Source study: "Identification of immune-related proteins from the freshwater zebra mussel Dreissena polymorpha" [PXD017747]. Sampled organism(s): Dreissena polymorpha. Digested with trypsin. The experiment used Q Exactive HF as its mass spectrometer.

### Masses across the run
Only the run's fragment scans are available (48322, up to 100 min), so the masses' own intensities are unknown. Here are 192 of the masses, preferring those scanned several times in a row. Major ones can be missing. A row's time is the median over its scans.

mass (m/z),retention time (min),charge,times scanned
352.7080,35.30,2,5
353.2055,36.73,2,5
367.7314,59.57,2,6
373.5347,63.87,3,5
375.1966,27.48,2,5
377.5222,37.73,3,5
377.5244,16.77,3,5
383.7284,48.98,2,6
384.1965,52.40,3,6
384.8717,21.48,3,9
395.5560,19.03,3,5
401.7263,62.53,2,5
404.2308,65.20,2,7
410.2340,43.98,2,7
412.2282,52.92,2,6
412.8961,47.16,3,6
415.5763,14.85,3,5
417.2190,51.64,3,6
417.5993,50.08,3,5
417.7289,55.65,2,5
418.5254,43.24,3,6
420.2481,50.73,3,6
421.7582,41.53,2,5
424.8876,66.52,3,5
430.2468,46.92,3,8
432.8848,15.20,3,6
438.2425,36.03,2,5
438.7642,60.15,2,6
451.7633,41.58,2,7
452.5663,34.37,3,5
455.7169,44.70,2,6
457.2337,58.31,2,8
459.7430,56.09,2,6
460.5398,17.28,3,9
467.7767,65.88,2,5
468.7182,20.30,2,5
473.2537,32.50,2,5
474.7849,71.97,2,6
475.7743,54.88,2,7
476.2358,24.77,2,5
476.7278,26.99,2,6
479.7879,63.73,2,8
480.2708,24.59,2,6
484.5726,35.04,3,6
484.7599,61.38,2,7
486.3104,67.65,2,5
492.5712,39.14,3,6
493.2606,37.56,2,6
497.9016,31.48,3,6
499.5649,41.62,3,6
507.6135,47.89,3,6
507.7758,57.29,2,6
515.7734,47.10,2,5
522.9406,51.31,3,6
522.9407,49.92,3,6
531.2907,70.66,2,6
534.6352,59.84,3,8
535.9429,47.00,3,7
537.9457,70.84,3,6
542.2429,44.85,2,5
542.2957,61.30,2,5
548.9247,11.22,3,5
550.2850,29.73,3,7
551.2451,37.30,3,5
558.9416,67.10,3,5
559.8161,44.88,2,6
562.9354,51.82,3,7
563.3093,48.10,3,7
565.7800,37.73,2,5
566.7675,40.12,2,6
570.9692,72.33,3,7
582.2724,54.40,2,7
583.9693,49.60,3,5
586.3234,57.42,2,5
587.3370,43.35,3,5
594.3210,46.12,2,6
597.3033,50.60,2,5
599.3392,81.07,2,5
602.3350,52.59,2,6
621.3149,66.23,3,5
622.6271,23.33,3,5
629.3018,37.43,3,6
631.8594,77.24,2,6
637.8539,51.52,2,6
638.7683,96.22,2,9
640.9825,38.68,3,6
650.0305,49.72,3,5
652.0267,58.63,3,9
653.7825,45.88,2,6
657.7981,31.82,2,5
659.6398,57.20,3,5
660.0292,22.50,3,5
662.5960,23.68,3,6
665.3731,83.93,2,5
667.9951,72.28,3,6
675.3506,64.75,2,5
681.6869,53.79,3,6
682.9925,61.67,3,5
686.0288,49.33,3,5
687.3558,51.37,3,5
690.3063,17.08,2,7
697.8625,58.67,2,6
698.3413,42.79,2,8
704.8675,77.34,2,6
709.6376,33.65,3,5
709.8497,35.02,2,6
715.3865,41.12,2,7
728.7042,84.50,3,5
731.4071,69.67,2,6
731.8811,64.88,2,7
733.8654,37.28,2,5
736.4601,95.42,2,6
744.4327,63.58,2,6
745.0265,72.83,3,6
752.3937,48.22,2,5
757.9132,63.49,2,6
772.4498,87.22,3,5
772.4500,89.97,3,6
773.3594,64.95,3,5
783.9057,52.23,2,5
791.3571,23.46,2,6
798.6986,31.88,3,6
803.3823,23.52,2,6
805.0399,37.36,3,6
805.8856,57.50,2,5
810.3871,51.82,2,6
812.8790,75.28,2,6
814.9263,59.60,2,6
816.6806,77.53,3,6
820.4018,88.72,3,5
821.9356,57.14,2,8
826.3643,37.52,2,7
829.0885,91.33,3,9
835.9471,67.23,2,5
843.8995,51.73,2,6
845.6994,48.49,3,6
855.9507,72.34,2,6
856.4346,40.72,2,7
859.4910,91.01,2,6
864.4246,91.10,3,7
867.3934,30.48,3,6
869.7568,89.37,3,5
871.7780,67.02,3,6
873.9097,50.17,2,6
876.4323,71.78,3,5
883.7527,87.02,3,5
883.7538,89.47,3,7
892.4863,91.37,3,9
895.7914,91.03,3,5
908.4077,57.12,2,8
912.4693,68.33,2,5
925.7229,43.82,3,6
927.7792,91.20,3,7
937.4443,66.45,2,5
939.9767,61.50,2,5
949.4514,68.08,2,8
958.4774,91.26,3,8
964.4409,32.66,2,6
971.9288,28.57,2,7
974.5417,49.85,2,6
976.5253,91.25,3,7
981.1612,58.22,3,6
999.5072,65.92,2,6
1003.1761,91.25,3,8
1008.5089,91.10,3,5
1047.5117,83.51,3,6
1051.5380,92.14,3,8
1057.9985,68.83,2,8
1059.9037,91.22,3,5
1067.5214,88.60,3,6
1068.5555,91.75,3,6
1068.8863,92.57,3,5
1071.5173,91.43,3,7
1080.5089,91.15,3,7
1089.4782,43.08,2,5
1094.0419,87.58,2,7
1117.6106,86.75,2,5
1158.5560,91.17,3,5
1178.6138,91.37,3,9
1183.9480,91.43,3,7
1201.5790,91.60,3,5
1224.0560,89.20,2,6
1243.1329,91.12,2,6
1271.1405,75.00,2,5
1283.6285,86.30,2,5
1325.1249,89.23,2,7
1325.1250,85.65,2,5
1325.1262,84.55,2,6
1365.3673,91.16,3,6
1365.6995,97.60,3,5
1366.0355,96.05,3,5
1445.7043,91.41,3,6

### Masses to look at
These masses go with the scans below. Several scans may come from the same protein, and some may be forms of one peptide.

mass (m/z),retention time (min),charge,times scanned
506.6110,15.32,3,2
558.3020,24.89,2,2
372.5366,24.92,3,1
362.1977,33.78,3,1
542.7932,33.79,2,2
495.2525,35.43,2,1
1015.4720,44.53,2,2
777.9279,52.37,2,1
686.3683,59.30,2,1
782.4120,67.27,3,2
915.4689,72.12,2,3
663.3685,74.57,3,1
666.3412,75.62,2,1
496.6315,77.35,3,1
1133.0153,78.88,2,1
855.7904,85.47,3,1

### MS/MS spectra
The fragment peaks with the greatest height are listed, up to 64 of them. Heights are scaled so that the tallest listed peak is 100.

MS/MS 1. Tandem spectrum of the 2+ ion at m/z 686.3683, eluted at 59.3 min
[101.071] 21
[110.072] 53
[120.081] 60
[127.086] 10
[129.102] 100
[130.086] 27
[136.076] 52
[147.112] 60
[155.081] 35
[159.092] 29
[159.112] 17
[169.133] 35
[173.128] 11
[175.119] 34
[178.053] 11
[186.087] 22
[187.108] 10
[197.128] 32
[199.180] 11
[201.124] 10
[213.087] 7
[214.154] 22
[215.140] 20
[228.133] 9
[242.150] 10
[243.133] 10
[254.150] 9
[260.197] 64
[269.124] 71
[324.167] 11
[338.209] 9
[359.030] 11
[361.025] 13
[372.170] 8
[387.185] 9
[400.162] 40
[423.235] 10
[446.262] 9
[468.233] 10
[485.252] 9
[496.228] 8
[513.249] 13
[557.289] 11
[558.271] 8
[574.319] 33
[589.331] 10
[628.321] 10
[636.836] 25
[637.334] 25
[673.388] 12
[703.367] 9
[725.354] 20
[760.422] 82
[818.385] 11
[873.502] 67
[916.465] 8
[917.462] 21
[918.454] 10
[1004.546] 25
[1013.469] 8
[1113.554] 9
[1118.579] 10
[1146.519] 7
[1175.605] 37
Best match: VPGNMISVQADLK (very high, 99%)
From: VWFD domain-containing protein (DPMN_057009, A0A9D4HU52)
Annotated peaks: imm. Q at 101.071 | y1-H2O at 129.102 | y1-NH3 at 130.086 | y1 at 147.112 | a2 at 169.133 | b2 at 197.128 | b3 at 254.150 | y2 at 260.197 | int(PGN) at 269.124 | int(PGNM) at 400.162 | y4 at 446.262 | int(PGNMI) at 513.249 | y5-NH3 at 557.289 | y5 at 574.319 | y12-NH3^2 at 628.321 | y12^2 at 636.836 | y12^2 13C at 637.334 | y6 at 673.388 | y7 at 760.422 | y8 at 873.502 | y9 at 1004.546 | y10 at 1118.579 | y11 at 1175.605

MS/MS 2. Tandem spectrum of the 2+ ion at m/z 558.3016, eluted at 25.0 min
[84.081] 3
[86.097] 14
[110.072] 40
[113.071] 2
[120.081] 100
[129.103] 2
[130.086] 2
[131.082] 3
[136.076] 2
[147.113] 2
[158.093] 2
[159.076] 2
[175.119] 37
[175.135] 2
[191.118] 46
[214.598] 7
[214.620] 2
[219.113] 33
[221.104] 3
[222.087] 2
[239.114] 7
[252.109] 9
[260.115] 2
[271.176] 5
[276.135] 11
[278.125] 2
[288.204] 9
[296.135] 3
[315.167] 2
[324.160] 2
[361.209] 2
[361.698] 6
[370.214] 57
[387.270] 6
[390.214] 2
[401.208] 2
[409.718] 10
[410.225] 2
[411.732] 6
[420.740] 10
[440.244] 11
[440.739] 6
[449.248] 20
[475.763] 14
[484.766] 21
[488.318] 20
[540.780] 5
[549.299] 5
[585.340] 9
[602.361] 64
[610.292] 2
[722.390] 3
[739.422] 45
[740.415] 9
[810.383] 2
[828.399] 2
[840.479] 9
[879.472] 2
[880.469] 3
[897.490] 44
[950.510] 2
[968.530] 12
Best match: FAGTHNTVIR (very high, 99%)
From: a variant or close relative of Lipoxygenase domain-containing protein (DPMN_013206, A0A9D4S276)
Annotated peaks: imm. L/I at 86.097 | imm. H at 110.072 | imm. F at 120.081 | int(GT-CO) at 131.082 | y1-NH3 at 158.093 | int(GT) at 159.076 | y1 at 175.119 | a2 at 191.118 | b2 at 219.113 | int(TH-H2O) at 221.104 | int(TH) at 239.114 | int(HN) at 252.109 | y2-NH3 at 271.176 | b3 at 276.135 | int(GTH-H2O) at 278.125 | y2 at 288.204 | int(GTH) at 296.135 | int(NTV) at 315.167 | y6-H2O^2 at 361.209 | y6-NH3^2 at 361.698 | y6^2 at 370.214 | y3 at 387.270 | y7-H2O^2 at 411.732 | y7^2 at 420.740 | y8-H2O^2 at 440.244 | y8-NH3^2 at 440.739 | y8^2 at 449.248 | y9-H2O^2 at 475.763 | y9^2 at 484.766 | y4 at 488.318 | p-H2O^2 at 549.299 | y5-NH3 at 585.340 | y5 at 602.361 | y6-NH3 at 722.390 | y6 at 739.422 | b8-H2O at 810.383 | b8 at 828.399 | y8-H2O at 879.472 | y8-NH3 at 880.469 | y8 at 897.490 | y9-H2O at 950.510 | y9 at 968.530

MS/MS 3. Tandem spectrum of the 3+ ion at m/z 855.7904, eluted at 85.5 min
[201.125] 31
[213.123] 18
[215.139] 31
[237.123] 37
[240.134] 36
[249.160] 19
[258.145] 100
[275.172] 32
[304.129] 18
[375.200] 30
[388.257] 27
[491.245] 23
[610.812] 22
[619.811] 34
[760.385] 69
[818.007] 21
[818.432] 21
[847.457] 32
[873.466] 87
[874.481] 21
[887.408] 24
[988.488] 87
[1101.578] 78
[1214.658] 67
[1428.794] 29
Best match: VGTYLESHIHTLLLDIEQDIQK (very high, 99%)
From: VWFD domain-containing protein (DPMN_057009, A0A9D4HU52)
Annotated peaks: int(TL) at 215.139 | b3-H2O at 240.134 | b3 at 258.145 | y2 at 275.172 | y3 at 388.257 | b11-H2O^2 at 610.812 | b11^2 at 619.811 | y6 at 760.385 | y7 at 873.466 | y8 at 988.488 | y9 at 1101.578 | y10 at 1214.658 | y12 at 1428.794

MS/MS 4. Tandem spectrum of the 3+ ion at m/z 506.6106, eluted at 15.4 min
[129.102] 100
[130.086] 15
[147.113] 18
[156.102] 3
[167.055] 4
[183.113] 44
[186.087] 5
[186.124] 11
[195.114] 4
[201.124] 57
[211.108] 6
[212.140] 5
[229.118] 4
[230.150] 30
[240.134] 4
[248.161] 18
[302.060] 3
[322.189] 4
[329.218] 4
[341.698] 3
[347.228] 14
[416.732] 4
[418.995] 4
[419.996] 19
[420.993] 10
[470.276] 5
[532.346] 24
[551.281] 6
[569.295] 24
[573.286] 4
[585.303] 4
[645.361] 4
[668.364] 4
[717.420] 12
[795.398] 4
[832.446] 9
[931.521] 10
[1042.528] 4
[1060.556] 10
Best match: EVTKEVDGQGKVTK (very high, 99%)
From: Elongation factor 1-alpha (DPMN_070061, A0A9D3Z4Q3)
Annotated peaks: y1-H2O at 129.102 | y1-NH3 at 130.086 | y1 at 147.113 | int(GQ) at 186.087 | int(GK) at 186.124 | a2 at 201.124 | b2-H2O at 211.108 | b2 at 229.118 | y2-H2O at 230.150 | y2 at 248.161 | y6-NH3^2 at 322.189 | y3-H2O at 329.218 | y3 at 347.228 | y8^2 at 416.732 | y5 at 532.346 | b5-H2O at 569.295 | y12^2 at 645.361 | b6-H2O at 668.364 | y7 at 717.420 | y8 at 832.446 | y9 at 931.521 | y10 at 1060.556

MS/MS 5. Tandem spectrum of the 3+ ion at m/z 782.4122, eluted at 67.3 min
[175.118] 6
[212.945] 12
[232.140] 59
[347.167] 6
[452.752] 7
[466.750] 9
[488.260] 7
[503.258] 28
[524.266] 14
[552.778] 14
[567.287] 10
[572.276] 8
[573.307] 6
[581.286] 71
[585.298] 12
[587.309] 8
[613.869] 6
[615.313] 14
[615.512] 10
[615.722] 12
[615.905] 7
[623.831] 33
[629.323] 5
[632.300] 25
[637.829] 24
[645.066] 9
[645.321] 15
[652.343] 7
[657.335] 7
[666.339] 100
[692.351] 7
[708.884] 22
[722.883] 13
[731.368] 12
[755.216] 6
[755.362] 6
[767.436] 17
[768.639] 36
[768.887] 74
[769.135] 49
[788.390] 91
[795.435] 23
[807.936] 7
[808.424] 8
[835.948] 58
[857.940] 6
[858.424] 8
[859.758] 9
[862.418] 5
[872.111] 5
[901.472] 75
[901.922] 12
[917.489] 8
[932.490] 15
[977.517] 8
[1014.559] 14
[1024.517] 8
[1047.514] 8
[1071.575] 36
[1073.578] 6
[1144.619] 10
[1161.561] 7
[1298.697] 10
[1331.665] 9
Best match: ADLERPIHDGGLGILGVEGVDGR (very high, 99%)
From: a variant or close relative of Lipoxygenase domain-containing protein (DPMN_013206, A0A9D4S276)
Annotated peaks: y1 at 175.118 | y2 at 232.140 | y3 at 347.167 | b8^2 at 466.750 | y5 at 503.258 | b9^2 at 524.266 | b10^2 at 552.778 | b5-H2O at 567.287 | b11-H2O^2 at 572.276 | b11^2 at 581.286 | b5 at 585.298 | b12-NH3^2 at 629.323 | y6 at 632.300 | b12^2 at 637.829 | b13-H2O^2 at 657.335 | b13^2 at 666.339 | b14^2 at 722.883 | y7 at 731.368 | a7 at 767.436 | y8 at 788.390 | b7 at 795.435 | b16^2 at 807.936 | y9 at 901.472 | b8 at 932.490 | y10 at 1014.559 | b9 at 1047.514 | y11 at 1071.575 | b11 at 1161.561 | y14 at 1298.697 | b13 at 1331.665

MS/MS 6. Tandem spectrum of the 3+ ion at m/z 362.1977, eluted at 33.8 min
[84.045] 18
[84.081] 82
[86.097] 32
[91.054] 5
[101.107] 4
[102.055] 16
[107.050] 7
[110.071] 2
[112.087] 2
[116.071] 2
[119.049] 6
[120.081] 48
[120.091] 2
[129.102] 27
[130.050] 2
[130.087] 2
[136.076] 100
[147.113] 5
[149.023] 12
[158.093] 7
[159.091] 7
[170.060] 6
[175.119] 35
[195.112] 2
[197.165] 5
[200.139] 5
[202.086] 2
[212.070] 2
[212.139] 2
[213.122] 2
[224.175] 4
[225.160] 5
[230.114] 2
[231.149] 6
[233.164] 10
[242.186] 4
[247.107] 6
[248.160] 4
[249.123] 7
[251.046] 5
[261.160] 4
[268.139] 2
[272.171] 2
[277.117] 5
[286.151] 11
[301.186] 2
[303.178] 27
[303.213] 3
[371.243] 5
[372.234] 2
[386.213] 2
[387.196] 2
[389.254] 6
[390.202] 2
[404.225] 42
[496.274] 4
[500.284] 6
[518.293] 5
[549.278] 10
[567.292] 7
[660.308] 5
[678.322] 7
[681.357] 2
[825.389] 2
Best match: KLFEYTQR (very high, 99%)
From: Lipoxygenase domain-containing protein (DPMN_013206, A0A9D4S276)
Annotated peaks: imm. E-H2O at 84.045 | imm. K-NH3 at 84.081 | imm. L/I at 86.097 | a1 at 101.107 | imm. E at 102.055 | imm. R-NH3 at 112.087 | imm. F at 120.081 | imm. Y at 136.076 | y1-NH3 at 158.093 | y1 at 175.119 | b2-H2O at 224.175 | b2-NH3 at 225.160 | int(TQ) at 230.114 | int(LF-CO) at 233.164 | b2 at 242.186 | int(FE-CO) at 249.123 | int(LF) at 261.160 | int(FE) at 277.117 | y2-NH3 at 286.151 | y2 at 303.178 | b3-H2O at 371.243 | y3-H2O at 386.213 | y3-NH3 at 387.196 | b3 at 389.254 | int(LFE) at 390.202 | y3 at 404.225 | b4-H2O at 500.284 | b4 at 518.293 | y4-H2O at 549.278 | y4 at 567.292 | y5-H2O at 678.322 | b5 at 681.357 | y6-H2O at 825.389

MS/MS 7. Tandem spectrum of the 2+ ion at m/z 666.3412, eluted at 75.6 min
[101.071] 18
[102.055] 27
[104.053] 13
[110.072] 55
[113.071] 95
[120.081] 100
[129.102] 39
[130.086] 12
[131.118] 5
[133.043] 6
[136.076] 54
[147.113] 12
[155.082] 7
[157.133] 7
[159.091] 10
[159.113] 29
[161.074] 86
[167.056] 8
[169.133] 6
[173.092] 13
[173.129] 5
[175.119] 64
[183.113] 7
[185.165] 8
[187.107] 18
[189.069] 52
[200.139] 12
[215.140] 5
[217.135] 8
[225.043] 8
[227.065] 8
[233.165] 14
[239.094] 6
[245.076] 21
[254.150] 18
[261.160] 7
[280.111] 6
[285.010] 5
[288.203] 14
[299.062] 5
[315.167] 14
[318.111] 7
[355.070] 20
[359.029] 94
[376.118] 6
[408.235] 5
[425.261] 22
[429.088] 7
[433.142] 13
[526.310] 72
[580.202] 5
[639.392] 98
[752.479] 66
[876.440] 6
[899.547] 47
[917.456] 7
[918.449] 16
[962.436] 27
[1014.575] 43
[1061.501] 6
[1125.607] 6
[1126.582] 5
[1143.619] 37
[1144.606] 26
Best match: GMEDFLLTHIR (very high, 99%)
From: VWFD domain-containing protein (DPMN_057009, A0A9D4HU52)
Annotated peaks: imm. E at 102.055 | imm. M at 104.053 | imm. H at 110.072 | imm. F at 120.081 | a2 at 161.074 | y1 at 175.119 | b2 at 189.069 | int(LT) at 215.140 | int(ED-H2O) at 227.065 | int(FL-CO) at 233.165 | int(ED) at 245.076 | int(FL) at 261.160 | y2 at 288.203 | b3 at 318.111 | int(MED) at 376.118 | y3-NH3 at 408.235 | y3 at 425.261 | b4 at 433.142 | y4 at 526.310 | b5 at 580.202 | y5 at 639.392 | y6 at 752.479 | y7 at 899.547 | y8 at 1014.575 | y9-H2O at 1125.607 | y9-NH3 at 1126.582 | y9 at 1143.619

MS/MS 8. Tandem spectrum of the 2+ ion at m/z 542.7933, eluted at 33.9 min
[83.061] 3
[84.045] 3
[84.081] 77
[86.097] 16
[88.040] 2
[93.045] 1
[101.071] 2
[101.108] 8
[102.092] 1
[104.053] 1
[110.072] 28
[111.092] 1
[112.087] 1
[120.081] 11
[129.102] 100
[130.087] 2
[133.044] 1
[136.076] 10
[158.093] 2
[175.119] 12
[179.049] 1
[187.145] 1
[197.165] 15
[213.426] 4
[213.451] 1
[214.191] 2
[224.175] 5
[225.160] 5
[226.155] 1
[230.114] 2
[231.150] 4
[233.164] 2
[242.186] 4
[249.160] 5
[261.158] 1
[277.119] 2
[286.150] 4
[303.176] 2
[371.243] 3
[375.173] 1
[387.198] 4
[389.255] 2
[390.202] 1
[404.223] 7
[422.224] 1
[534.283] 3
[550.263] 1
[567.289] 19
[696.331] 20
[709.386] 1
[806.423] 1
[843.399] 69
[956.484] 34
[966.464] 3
Same neutral mass as scan 6, in a different charge state and at about the same time. The peaks in common include that scan's b2, b3, y1, y2, y3 and y4.
Best match: KLFEYTQR (very high, 99%)
From: Lipoxygenase domain-containing protein (DPMN_013206, A0A9D4S276)
Annotated peaks: imm. E-H2O at 84.045 | imm. K-NH3 at 84.081 | imm. L/I at 86.097 | imm. Q at 101.071 | a1 at 101.108 | imm. R-NH3 at 112.087 | imm. F at 120.081 | imm. Y at 136.076 | y1-NH3 at 158.093 | y1 at 175.119 | a2 at 214.191 | b2-H2O at 224.175 | b2-NH3 at 225.160 | int(TQ) at 230.114 | int(LF-CO) at 233.164 | b2 at 242.186 | int(LF) at 261.158 | int(FE) at 277.119 | y2-NH3 at 286.150 | y2 at 303.176 | b3-H2O at 371.243 | y3-NH3 at 387.198 | b3 at 389.255 | int(LFE) at 390.202 | y3 at 404.223 | p-NH3^2 at 534.283 | y4-NH3 at 550.263 | y4 at 567.289 | y5 at 696.331 | y6 at 843.399 | y7 at 956.484

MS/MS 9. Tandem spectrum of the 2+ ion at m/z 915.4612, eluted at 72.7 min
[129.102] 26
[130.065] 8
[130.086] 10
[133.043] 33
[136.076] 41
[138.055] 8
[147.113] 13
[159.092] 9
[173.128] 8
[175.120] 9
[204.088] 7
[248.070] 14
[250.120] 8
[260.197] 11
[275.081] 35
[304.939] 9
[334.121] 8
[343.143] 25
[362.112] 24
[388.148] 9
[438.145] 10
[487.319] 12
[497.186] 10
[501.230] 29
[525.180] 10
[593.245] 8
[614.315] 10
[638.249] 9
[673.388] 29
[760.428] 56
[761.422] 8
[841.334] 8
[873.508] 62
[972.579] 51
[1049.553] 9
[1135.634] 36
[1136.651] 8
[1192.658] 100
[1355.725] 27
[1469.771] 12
Best match: ISC[Carbamidomethyl]NYGYVLSGENIIK (moderate, 75%)
Annotated peaks: y1-H2O at 129.102 | y1-NH3 at 130.086 | imm. C(cam) at 133.043 | imm. Y at 136.076 | y1 at 147.113 | a2 at 173.128 | int(SC[Carbamidomethyl]) at 248.070 | y2 at 260.197 | int(C[Carbamidomethyl]N) at 275.081 | b3-H2O at 343.143 | int(SC[Carbamidomethyl]N) at 362.112 | int(SGEN) at 388.148 | int(C[Carbamidomethyl]NY) at 438.145 | y4 at 487.319 | int(SC[Carbamidomethyl]NY) at 525.180 | b5 at 638.249 | y6 at 673.388 | y7 at 760.428 | b7-NH3 at 841.334 | y8 at 873.508 | y9 at 972.579 | y10 at 1135.634 | y11 at 1192.658 | y12 at 1355.725 | y13 at 1469.771

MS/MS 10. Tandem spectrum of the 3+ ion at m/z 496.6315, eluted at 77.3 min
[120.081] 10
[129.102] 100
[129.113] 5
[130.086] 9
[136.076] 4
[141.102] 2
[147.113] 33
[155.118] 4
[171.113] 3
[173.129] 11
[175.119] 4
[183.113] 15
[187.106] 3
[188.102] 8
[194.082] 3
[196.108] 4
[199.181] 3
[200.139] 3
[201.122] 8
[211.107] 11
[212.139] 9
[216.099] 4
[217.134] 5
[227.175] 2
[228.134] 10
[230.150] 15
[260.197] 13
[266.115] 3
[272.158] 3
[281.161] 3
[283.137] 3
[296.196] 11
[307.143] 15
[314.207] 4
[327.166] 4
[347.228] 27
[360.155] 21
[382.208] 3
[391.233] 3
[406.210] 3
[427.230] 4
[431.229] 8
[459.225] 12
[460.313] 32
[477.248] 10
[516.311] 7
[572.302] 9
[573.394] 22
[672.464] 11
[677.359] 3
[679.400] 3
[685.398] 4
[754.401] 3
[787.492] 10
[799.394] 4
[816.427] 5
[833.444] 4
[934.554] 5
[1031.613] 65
Best match: LNTKPFDVLLSLK (very high, 99%)
From: VWFD domain-containing protein (DPMN_057009, A0A9D4HU52)
Annotated peaks: imm. F at 120.081 | y1-H2O at 129.102 | y1-NH3 at 130.086 | y1 at 147.113 | int(LS-CO) at 173.129 | int(LS-H2O) at 183.113 | int(NT-CO) at 188.102 | int(LL-CO) at 199.181 | a2 at 200.139 | int(LS) at 201.122 | b2-NH3 at 211.107 | int(TK-H2O) at 212.139 | int(NT) at 216.099 | int(LL) at 227.175 | b2 at 228.134 | int(TK) at 230.150 | y2 at 260.197 | int(LLS-H2O) at 296.196 | int(LLS) at 314.207 | y3 at 347.228 | int(PFD) at 360.155 | int(PFDV) at 459.225 | y4 at 460.313 | y9^2 at 516.311 | y5 at 573.394 | y6 at 672.464 | y7 at 787.492 | b7-NH3 at 799.394 | b7 at 816.427 | y8 at 934.554 | y9 at 1031.613

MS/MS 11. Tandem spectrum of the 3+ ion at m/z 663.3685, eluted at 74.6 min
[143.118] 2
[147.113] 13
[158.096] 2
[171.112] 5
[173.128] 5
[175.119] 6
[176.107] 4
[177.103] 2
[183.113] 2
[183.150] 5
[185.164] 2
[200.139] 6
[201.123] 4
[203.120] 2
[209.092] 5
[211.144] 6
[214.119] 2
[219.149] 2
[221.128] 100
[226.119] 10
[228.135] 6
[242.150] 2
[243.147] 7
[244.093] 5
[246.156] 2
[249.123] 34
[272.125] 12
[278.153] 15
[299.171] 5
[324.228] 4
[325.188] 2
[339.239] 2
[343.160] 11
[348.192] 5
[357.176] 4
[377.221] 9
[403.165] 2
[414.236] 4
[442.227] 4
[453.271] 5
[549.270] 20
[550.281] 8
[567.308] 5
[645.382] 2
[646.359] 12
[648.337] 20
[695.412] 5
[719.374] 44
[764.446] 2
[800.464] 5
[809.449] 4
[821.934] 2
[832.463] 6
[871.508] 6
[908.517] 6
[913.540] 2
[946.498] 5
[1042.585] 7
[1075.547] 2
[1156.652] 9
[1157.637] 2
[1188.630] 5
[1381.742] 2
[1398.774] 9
Best match: TFVNKPLLENIAVGDVMK (very high, 99%)
From: VWFD domain-containing protein (DPMN_057009, A0A9D4HU52)
Annotated peaks: int(AV-CO) at 143.118 | y1 at 147.113 | int(AV) at 171.112 | int(PL-CO) at 183.150 | int(NI-CO) at 200.139 | int(PL) at 211.144 | int(VN) at 214.119 | a2 at 221.128 | int(NI) at 228.135 | int(NK) at 243.147 | int(EN) at 244.093 | b2 at 249.123 | int(VGD) at 272.125 | y2 at 278.153 | int(NIA) at 299.171 | int(PLL) at 324.228 | int(KPL) at 339.239 | int(AVGD) at 343.160 | b3 at 348.192 | int(LEN) at 357.176 | y3 at 377.221 | int(GDVM) at 403.165 | int(PLLE) at 453.271 | y5 at 549.270 | y6 at 648.337 | y7 at 719.374 | b7 at 800.464 | y8 at 832.463 | b8 at 913.540 | y9 at 946.498 | b9 at 1042.585 | y10 at 1075.547 | y11 at 1188.630 | y13-NH3 at 1381.742 | y13 at 1398.774

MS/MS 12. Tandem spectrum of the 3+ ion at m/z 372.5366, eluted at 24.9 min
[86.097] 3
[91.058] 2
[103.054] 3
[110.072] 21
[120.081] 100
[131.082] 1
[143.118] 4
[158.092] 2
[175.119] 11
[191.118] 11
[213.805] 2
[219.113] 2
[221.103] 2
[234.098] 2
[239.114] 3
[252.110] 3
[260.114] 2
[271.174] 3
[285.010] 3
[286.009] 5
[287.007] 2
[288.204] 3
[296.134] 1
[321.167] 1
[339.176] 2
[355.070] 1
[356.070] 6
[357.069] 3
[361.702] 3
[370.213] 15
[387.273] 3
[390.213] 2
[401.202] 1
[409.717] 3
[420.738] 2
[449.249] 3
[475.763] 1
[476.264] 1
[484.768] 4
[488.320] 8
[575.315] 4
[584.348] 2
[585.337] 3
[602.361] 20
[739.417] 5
The same neutral mass as scan 2, at another charge and at about the same time. Shared peaks include that scan's y3, y4, y5, y6, y6^2, y7^2, y8^2 and y9^2.
Best match: FAGTHNTVIR (very high, 99%)
From: a variant or close relative of Lipoxygenase domain-containing protein (DPMN_013206, A0A9D4S276)
Annotated peaks: imm. L/I at 86.097 | imm. H at 110.072 | imm. F at 120.081 | y1-NH3 at 158.092 | y1 at 175.119 | a2 at 191.118 | b2 at 219.113 | int(TH-H2O) at 221.103 | int(TH) at 239.114 | int(HN) at 252.110 | y2-NH3 at 271.174 | y2 at 288.204 | int(GTH) at 296.134 | y6-NH3^2 at 361.702 | y6^2 at 370.213 | y3 at 387.273 | y7^2 at 420.738 | y8^2 at 449.249 | y9-H2O^2 at 475.763 | y9-H2O^2 13C at 476.264 | y9^2 at 484.768 | y4 at 488.320 | y5-H2O at 584.348 | y5-NH3 at 585.337 | y5 at 602.361 | y6 at 739.417

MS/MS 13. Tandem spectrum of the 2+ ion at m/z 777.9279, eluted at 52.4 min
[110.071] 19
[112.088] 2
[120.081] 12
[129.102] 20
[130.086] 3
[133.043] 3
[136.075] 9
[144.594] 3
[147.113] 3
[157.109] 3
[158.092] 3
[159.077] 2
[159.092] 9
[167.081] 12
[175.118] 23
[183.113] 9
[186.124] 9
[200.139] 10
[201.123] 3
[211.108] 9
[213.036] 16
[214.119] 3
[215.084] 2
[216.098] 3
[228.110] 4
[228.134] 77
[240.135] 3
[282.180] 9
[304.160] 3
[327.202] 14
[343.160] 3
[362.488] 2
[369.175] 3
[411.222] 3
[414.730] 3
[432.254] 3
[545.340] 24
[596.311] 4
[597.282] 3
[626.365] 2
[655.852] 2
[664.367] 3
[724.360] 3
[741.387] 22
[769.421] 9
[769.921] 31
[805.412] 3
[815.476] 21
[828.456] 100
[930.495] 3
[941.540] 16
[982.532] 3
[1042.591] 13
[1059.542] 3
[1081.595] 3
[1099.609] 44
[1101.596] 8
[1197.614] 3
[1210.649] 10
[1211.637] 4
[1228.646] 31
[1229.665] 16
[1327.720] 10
Best match: LNVEGTLPADLKER (very high, 99%)
From: Lipoxygenase domain-containing protein (DPMN_013206, A0A9D4S276)
Annotated peaks: imm. R-NH3 at 112.088 | y1-H2O at 157.109 | y1-NH3 at 158.092 | int(GT) at 159.077 | y1 at 175.118 | int(NV-CO) at 186.124 | a2 at 200.139 | b2-NH3 at 211.108 | int(NV) at 214.119 | b2 at 228.134 | int(LPA) at 282.180 | y2 at 304.160 | b3 at 327.202 | int(NVE) at 343.160 | y7^2 at 414.730 | y3 at 432.254 | y4 at 545.340 | b6-NH3 at 597.282 | y12-NH3^2 at 655.852 | y12^2 at 664.367 | p-NH3^2 at 769.421 | y7 at 828.456 | y8 at 941.540 | y9 at 1042.591 | y10-H2O at 1081.595 | y10 at 1099.609 | y11-H2O at 1210.649 | y11 at 1228.646 | y12 at 1327.720

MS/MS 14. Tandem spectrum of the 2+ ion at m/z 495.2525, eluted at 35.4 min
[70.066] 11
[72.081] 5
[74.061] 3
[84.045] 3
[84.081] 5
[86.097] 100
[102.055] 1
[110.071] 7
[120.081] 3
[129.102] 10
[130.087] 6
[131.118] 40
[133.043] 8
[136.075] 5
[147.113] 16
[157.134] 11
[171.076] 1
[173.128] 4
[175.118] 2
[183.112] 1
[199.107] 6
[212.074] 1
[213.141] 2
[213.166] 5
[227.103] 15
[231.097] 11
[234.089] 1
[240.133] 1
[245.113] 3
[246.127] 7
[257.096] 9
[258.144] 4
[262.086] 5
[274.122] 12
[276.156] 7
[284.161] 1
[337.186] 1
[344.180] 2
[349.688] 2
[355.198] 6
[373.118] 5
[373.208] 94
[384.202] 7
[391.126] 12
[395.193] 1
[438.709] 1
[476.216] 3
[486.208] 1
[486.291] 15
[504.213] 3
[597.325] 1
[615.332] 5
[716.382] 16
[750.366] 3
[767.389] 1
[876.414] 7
Best match: LC[Carbamidomethyl]TEIPEK (high, 95%)
From: a variant or close relative of Lipoxygenase domain-containing protein (DPMN_013206, A0A9D4S276)
Annotated peaks: imm. P at 70.066 | imm. T at 74.061 | imm. E-H2O at 84.045 | imm. K-NH3 at 84.081 | imm. L/I at 86.097 | imm. E at 102.055 | y1-H2O at 129.102 | y1-NH3 at 130.087 | imm. C(cam) at 133.043 | y1 at 147.113 | int(PE-CO) at 199.107 | int(PE) at 227.103 | int(TE) at 231.097 | int(C[Carbamidomethyl]T-CO) at 234.089 | a2 at 246.127 | y2-H2O at 258.144 | int(C[Carbamidomethyl]T) at 262.086 | b2 at 274.122 | y2 at 276.156 | int(TEI) at 344.180 | y6-H2O^2 at 349.688 | y3-H2O at 355.198 | int(C[Carbamidomethyl]TE-H2O) at 373.118 | y3 at 373.208 | int(C[Carbamidomethyl]TE) at 391.126 | y7^2 at 438.709 | a4 at 476.216 | y4 at 486.291 | b4 at 504.213 | y5-H2O at 597.325 | y5 at 615.332 | y6 at 716.382 | y7 at 876.414

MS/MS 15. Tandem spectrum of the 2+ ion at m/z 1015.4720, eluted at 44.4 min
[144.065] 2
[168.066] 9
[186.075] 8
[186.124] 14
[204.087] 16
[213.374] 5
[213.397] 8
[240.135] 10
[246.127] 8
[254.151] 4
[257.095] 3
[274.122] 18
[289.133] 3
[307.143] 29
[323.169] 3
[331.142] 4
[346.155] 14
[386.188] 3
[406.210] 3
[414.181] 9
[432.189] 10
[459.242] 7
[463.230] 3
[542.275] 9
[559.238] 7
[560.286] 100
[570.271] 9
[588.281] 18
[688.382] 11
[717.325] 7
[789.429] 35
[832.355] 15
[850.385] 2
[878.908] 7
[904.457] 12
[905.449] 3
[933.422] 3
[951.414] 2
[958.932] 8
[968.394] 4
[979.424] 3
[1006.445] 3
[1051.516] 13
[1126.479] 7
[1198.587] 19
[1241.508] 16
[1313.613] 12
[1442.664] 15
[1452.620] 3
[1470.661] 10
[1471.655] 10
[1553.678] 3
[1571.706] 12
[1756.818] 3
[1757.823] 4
Best match: LC[Carbamidomethyl]GKEEDFFDTKPGVC[Carbamidomethyl]K (moderate, 75%)
Annotated peaks: int(GK) at 186.124 | a2 at 246.127 | int(PGV) at 254.151 | b2 at 274.122 | y2-H2O at 289.133 | y2 at 307.143 | b3 at 331.142 | int(C[Carbamidomethyl]GK) at 346.155 | y3 at 406.210 | int(PGVC[Carbamidomethyl]) at 414.181 | b4 at 459.242 | y4 at 463.230 | y5 at 560.286 | b5-H2O at 570.271 | b5 at 588.281 | y6 at 688.382 | b6 at 717.325 | y7 at 789.429 | b7 at 832.355 | y15^2 at 878.908 | y8 at 904.457 | b16-H2O^2 at 933.422 | y16^2 at 958.932 | b8 at 979.424 | y9 at 1051.516 | b9 at 1126.479 | y10 at 1198.587 | b10 at 1241.508 | y11 at 1313.613 | y12 at 1442.664 | b12 at 1470.661 | b12 13C at 1471.655 | y13-H2O at 1553.678 | y13 at 1571.706 | y15 at 1756.818 | y15 13C at 1757.823

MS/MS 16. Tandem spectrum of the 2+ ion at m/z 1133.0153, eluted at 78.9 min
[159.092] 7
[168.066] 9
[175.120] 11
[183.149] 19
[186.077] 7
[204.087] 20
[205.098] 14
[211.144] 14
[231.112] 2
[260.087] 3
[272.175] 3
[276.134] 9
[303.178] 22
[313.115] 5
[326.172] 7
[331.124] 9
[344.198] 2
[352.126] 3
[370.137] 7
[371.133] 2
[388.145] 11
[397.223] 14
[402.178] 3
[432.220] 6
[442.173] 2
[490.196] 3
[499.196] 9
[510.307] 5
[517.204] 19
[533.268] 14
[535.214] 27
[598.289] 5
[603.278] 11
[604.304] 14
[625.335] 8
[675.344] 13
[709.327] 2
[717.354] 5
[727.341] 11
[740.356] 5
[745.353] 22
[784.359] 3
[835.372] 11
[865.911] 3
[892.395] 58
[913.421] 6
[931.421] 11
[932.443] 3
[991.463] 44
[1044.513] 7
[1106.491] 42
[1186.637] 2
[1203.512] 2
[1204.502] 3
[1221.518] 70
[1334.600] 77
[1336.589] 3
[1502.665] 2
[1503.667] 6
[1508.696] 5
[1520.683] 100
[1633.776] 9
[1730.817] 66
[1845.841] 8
Best match: FGAGSDPIWLDDVGC[Carbamidomethyl]AATEQR (very high, 99%)
From: Uncharacterized protein (DPMN_153448, A0A9D4FPZ4)
Annotated peaks: imm. W at 159.092 | y1 at 175.120 | int(PI-CO) at 183.149 | b2 at 205.098 | int(PI) at 211.144 | int(GSD) at 260.087 | b3 at 276.134 | y2 at 303.178 | int(DPI) at 326.172 | int(AGSD) at 331.124 | int(PIW) at 397.223 | b5-H2O at 402.178 | y3 at 432.220 | int(PIWL) at 510.307 | b6-H2O at 517.204 | y4 at 533.268 | b6 at 535.214 | y5 at 604.304 | int(PIWLD) at 625.335 | y6 at 675.344 | a8 at 717.354 | b8-H2O at 727.341 | b8 at 745.353 | y7 at 835.372 | y15^2 at 865.911 | y8 at 892.395 | b9-H2O at 913.421 | b9 at 931.421 | y9 at 991.463 | b10 at 1044.513 | y10 at 1106.491 | y11-H2O at 1203.512 | y11-NH3 at 1204.502 | y11 at 1221.518 | y12 at 1334.600 | y13-H2O at 1502.665 | y13-NH3 at 1503.667 | y13 at 1520.683 | y14 at 1633.776 | y15 at 1730.817 | y16 at 1845.841

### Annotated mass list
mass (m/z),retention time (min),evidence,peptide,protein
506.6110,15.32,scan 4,EVTKEVDGQGKVTK,Elongation factor 1-alpha (A0A9D3Z4Q3)
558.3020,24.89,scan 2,FAGTHNTVIR,a variant or close relative of Lipoxygenase domain-containing protein (A0A9D4S276)
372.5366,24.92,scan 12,FAGTHNTVIR,a variant or close relative of Lipoxygenase domain-containing protein (A0A9D4S276)
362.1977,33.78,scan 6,KLFEYTQR,Lipoxygenase domain-containing protein (A0A9D4S276)
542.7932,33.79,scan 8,KLFEYTQR,Lipoxygenase domain-containing protein (A0A9D4S276)
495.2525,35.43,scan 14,LC[Carbamidomethyl]TEIPEK,a variant or close relative of Lipoxygenase domain-containing protein (A0A9D4S276)
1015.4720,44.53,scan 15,LC[Carbamidomethyl]GKEEDFFDTKPGVC[Carbamidomethyl]K (uncertain),-
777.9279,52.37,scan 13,LNVEGTLPADLKER,Lipoxygenase domain-containing protein (A0A9D4S276)
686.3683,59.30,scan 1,VPGNMISVQADLK,VWFD domain-containing protein (A0A9D4HU52)
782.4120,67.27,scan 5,ADLERPIHDGGLGILGVEGVDGR,a variant or close relative of Lipoxygenase domain-containing protein (A0A9D4S276)
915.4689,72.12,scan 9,ISC[Carbamidomethyl]NYGYVLSGENIIK (uncertain),-
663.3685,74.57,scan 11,TFVNKPLLENIAVGDVMK,VWFD domain-containing protein (A0A9D4HU52)
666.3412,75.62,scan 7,GMEDFLLTHIR,VWFD domain-containing protein (A0A9D4HU52)
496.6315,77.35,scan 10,LNTKPFDVLLSLK,VWFD domain-containing protein (A0A9D4HU52)
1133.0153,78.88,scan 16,FGAGSDPIWLDDVGC[Carbamidomethyl]AATEQR,Uncharacterized protein (A0A9D4FPZ4)
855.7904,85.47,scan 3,VGTYLESHIHTLLLDIEQDIQK,VWFD domain-containing protein (A0A9D4HU52)

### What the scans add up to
- Scans 1, 3, 7, 10 and 11: 5 peptides of VWFD domain-containing protein (DPMN_057009, A0A9D4HU52). These scans cover residues 196-208, 1163-1175, 2816-2833, 2894-2915 and 2919-2929 of its 3158 residues.
- Scans 2, 5, 6, 8, 12, 13 and 14: 5 peptides of Lipoxygenase domain-containing protein (DPMN_013206, A0A9D4S276) or of its close relatives.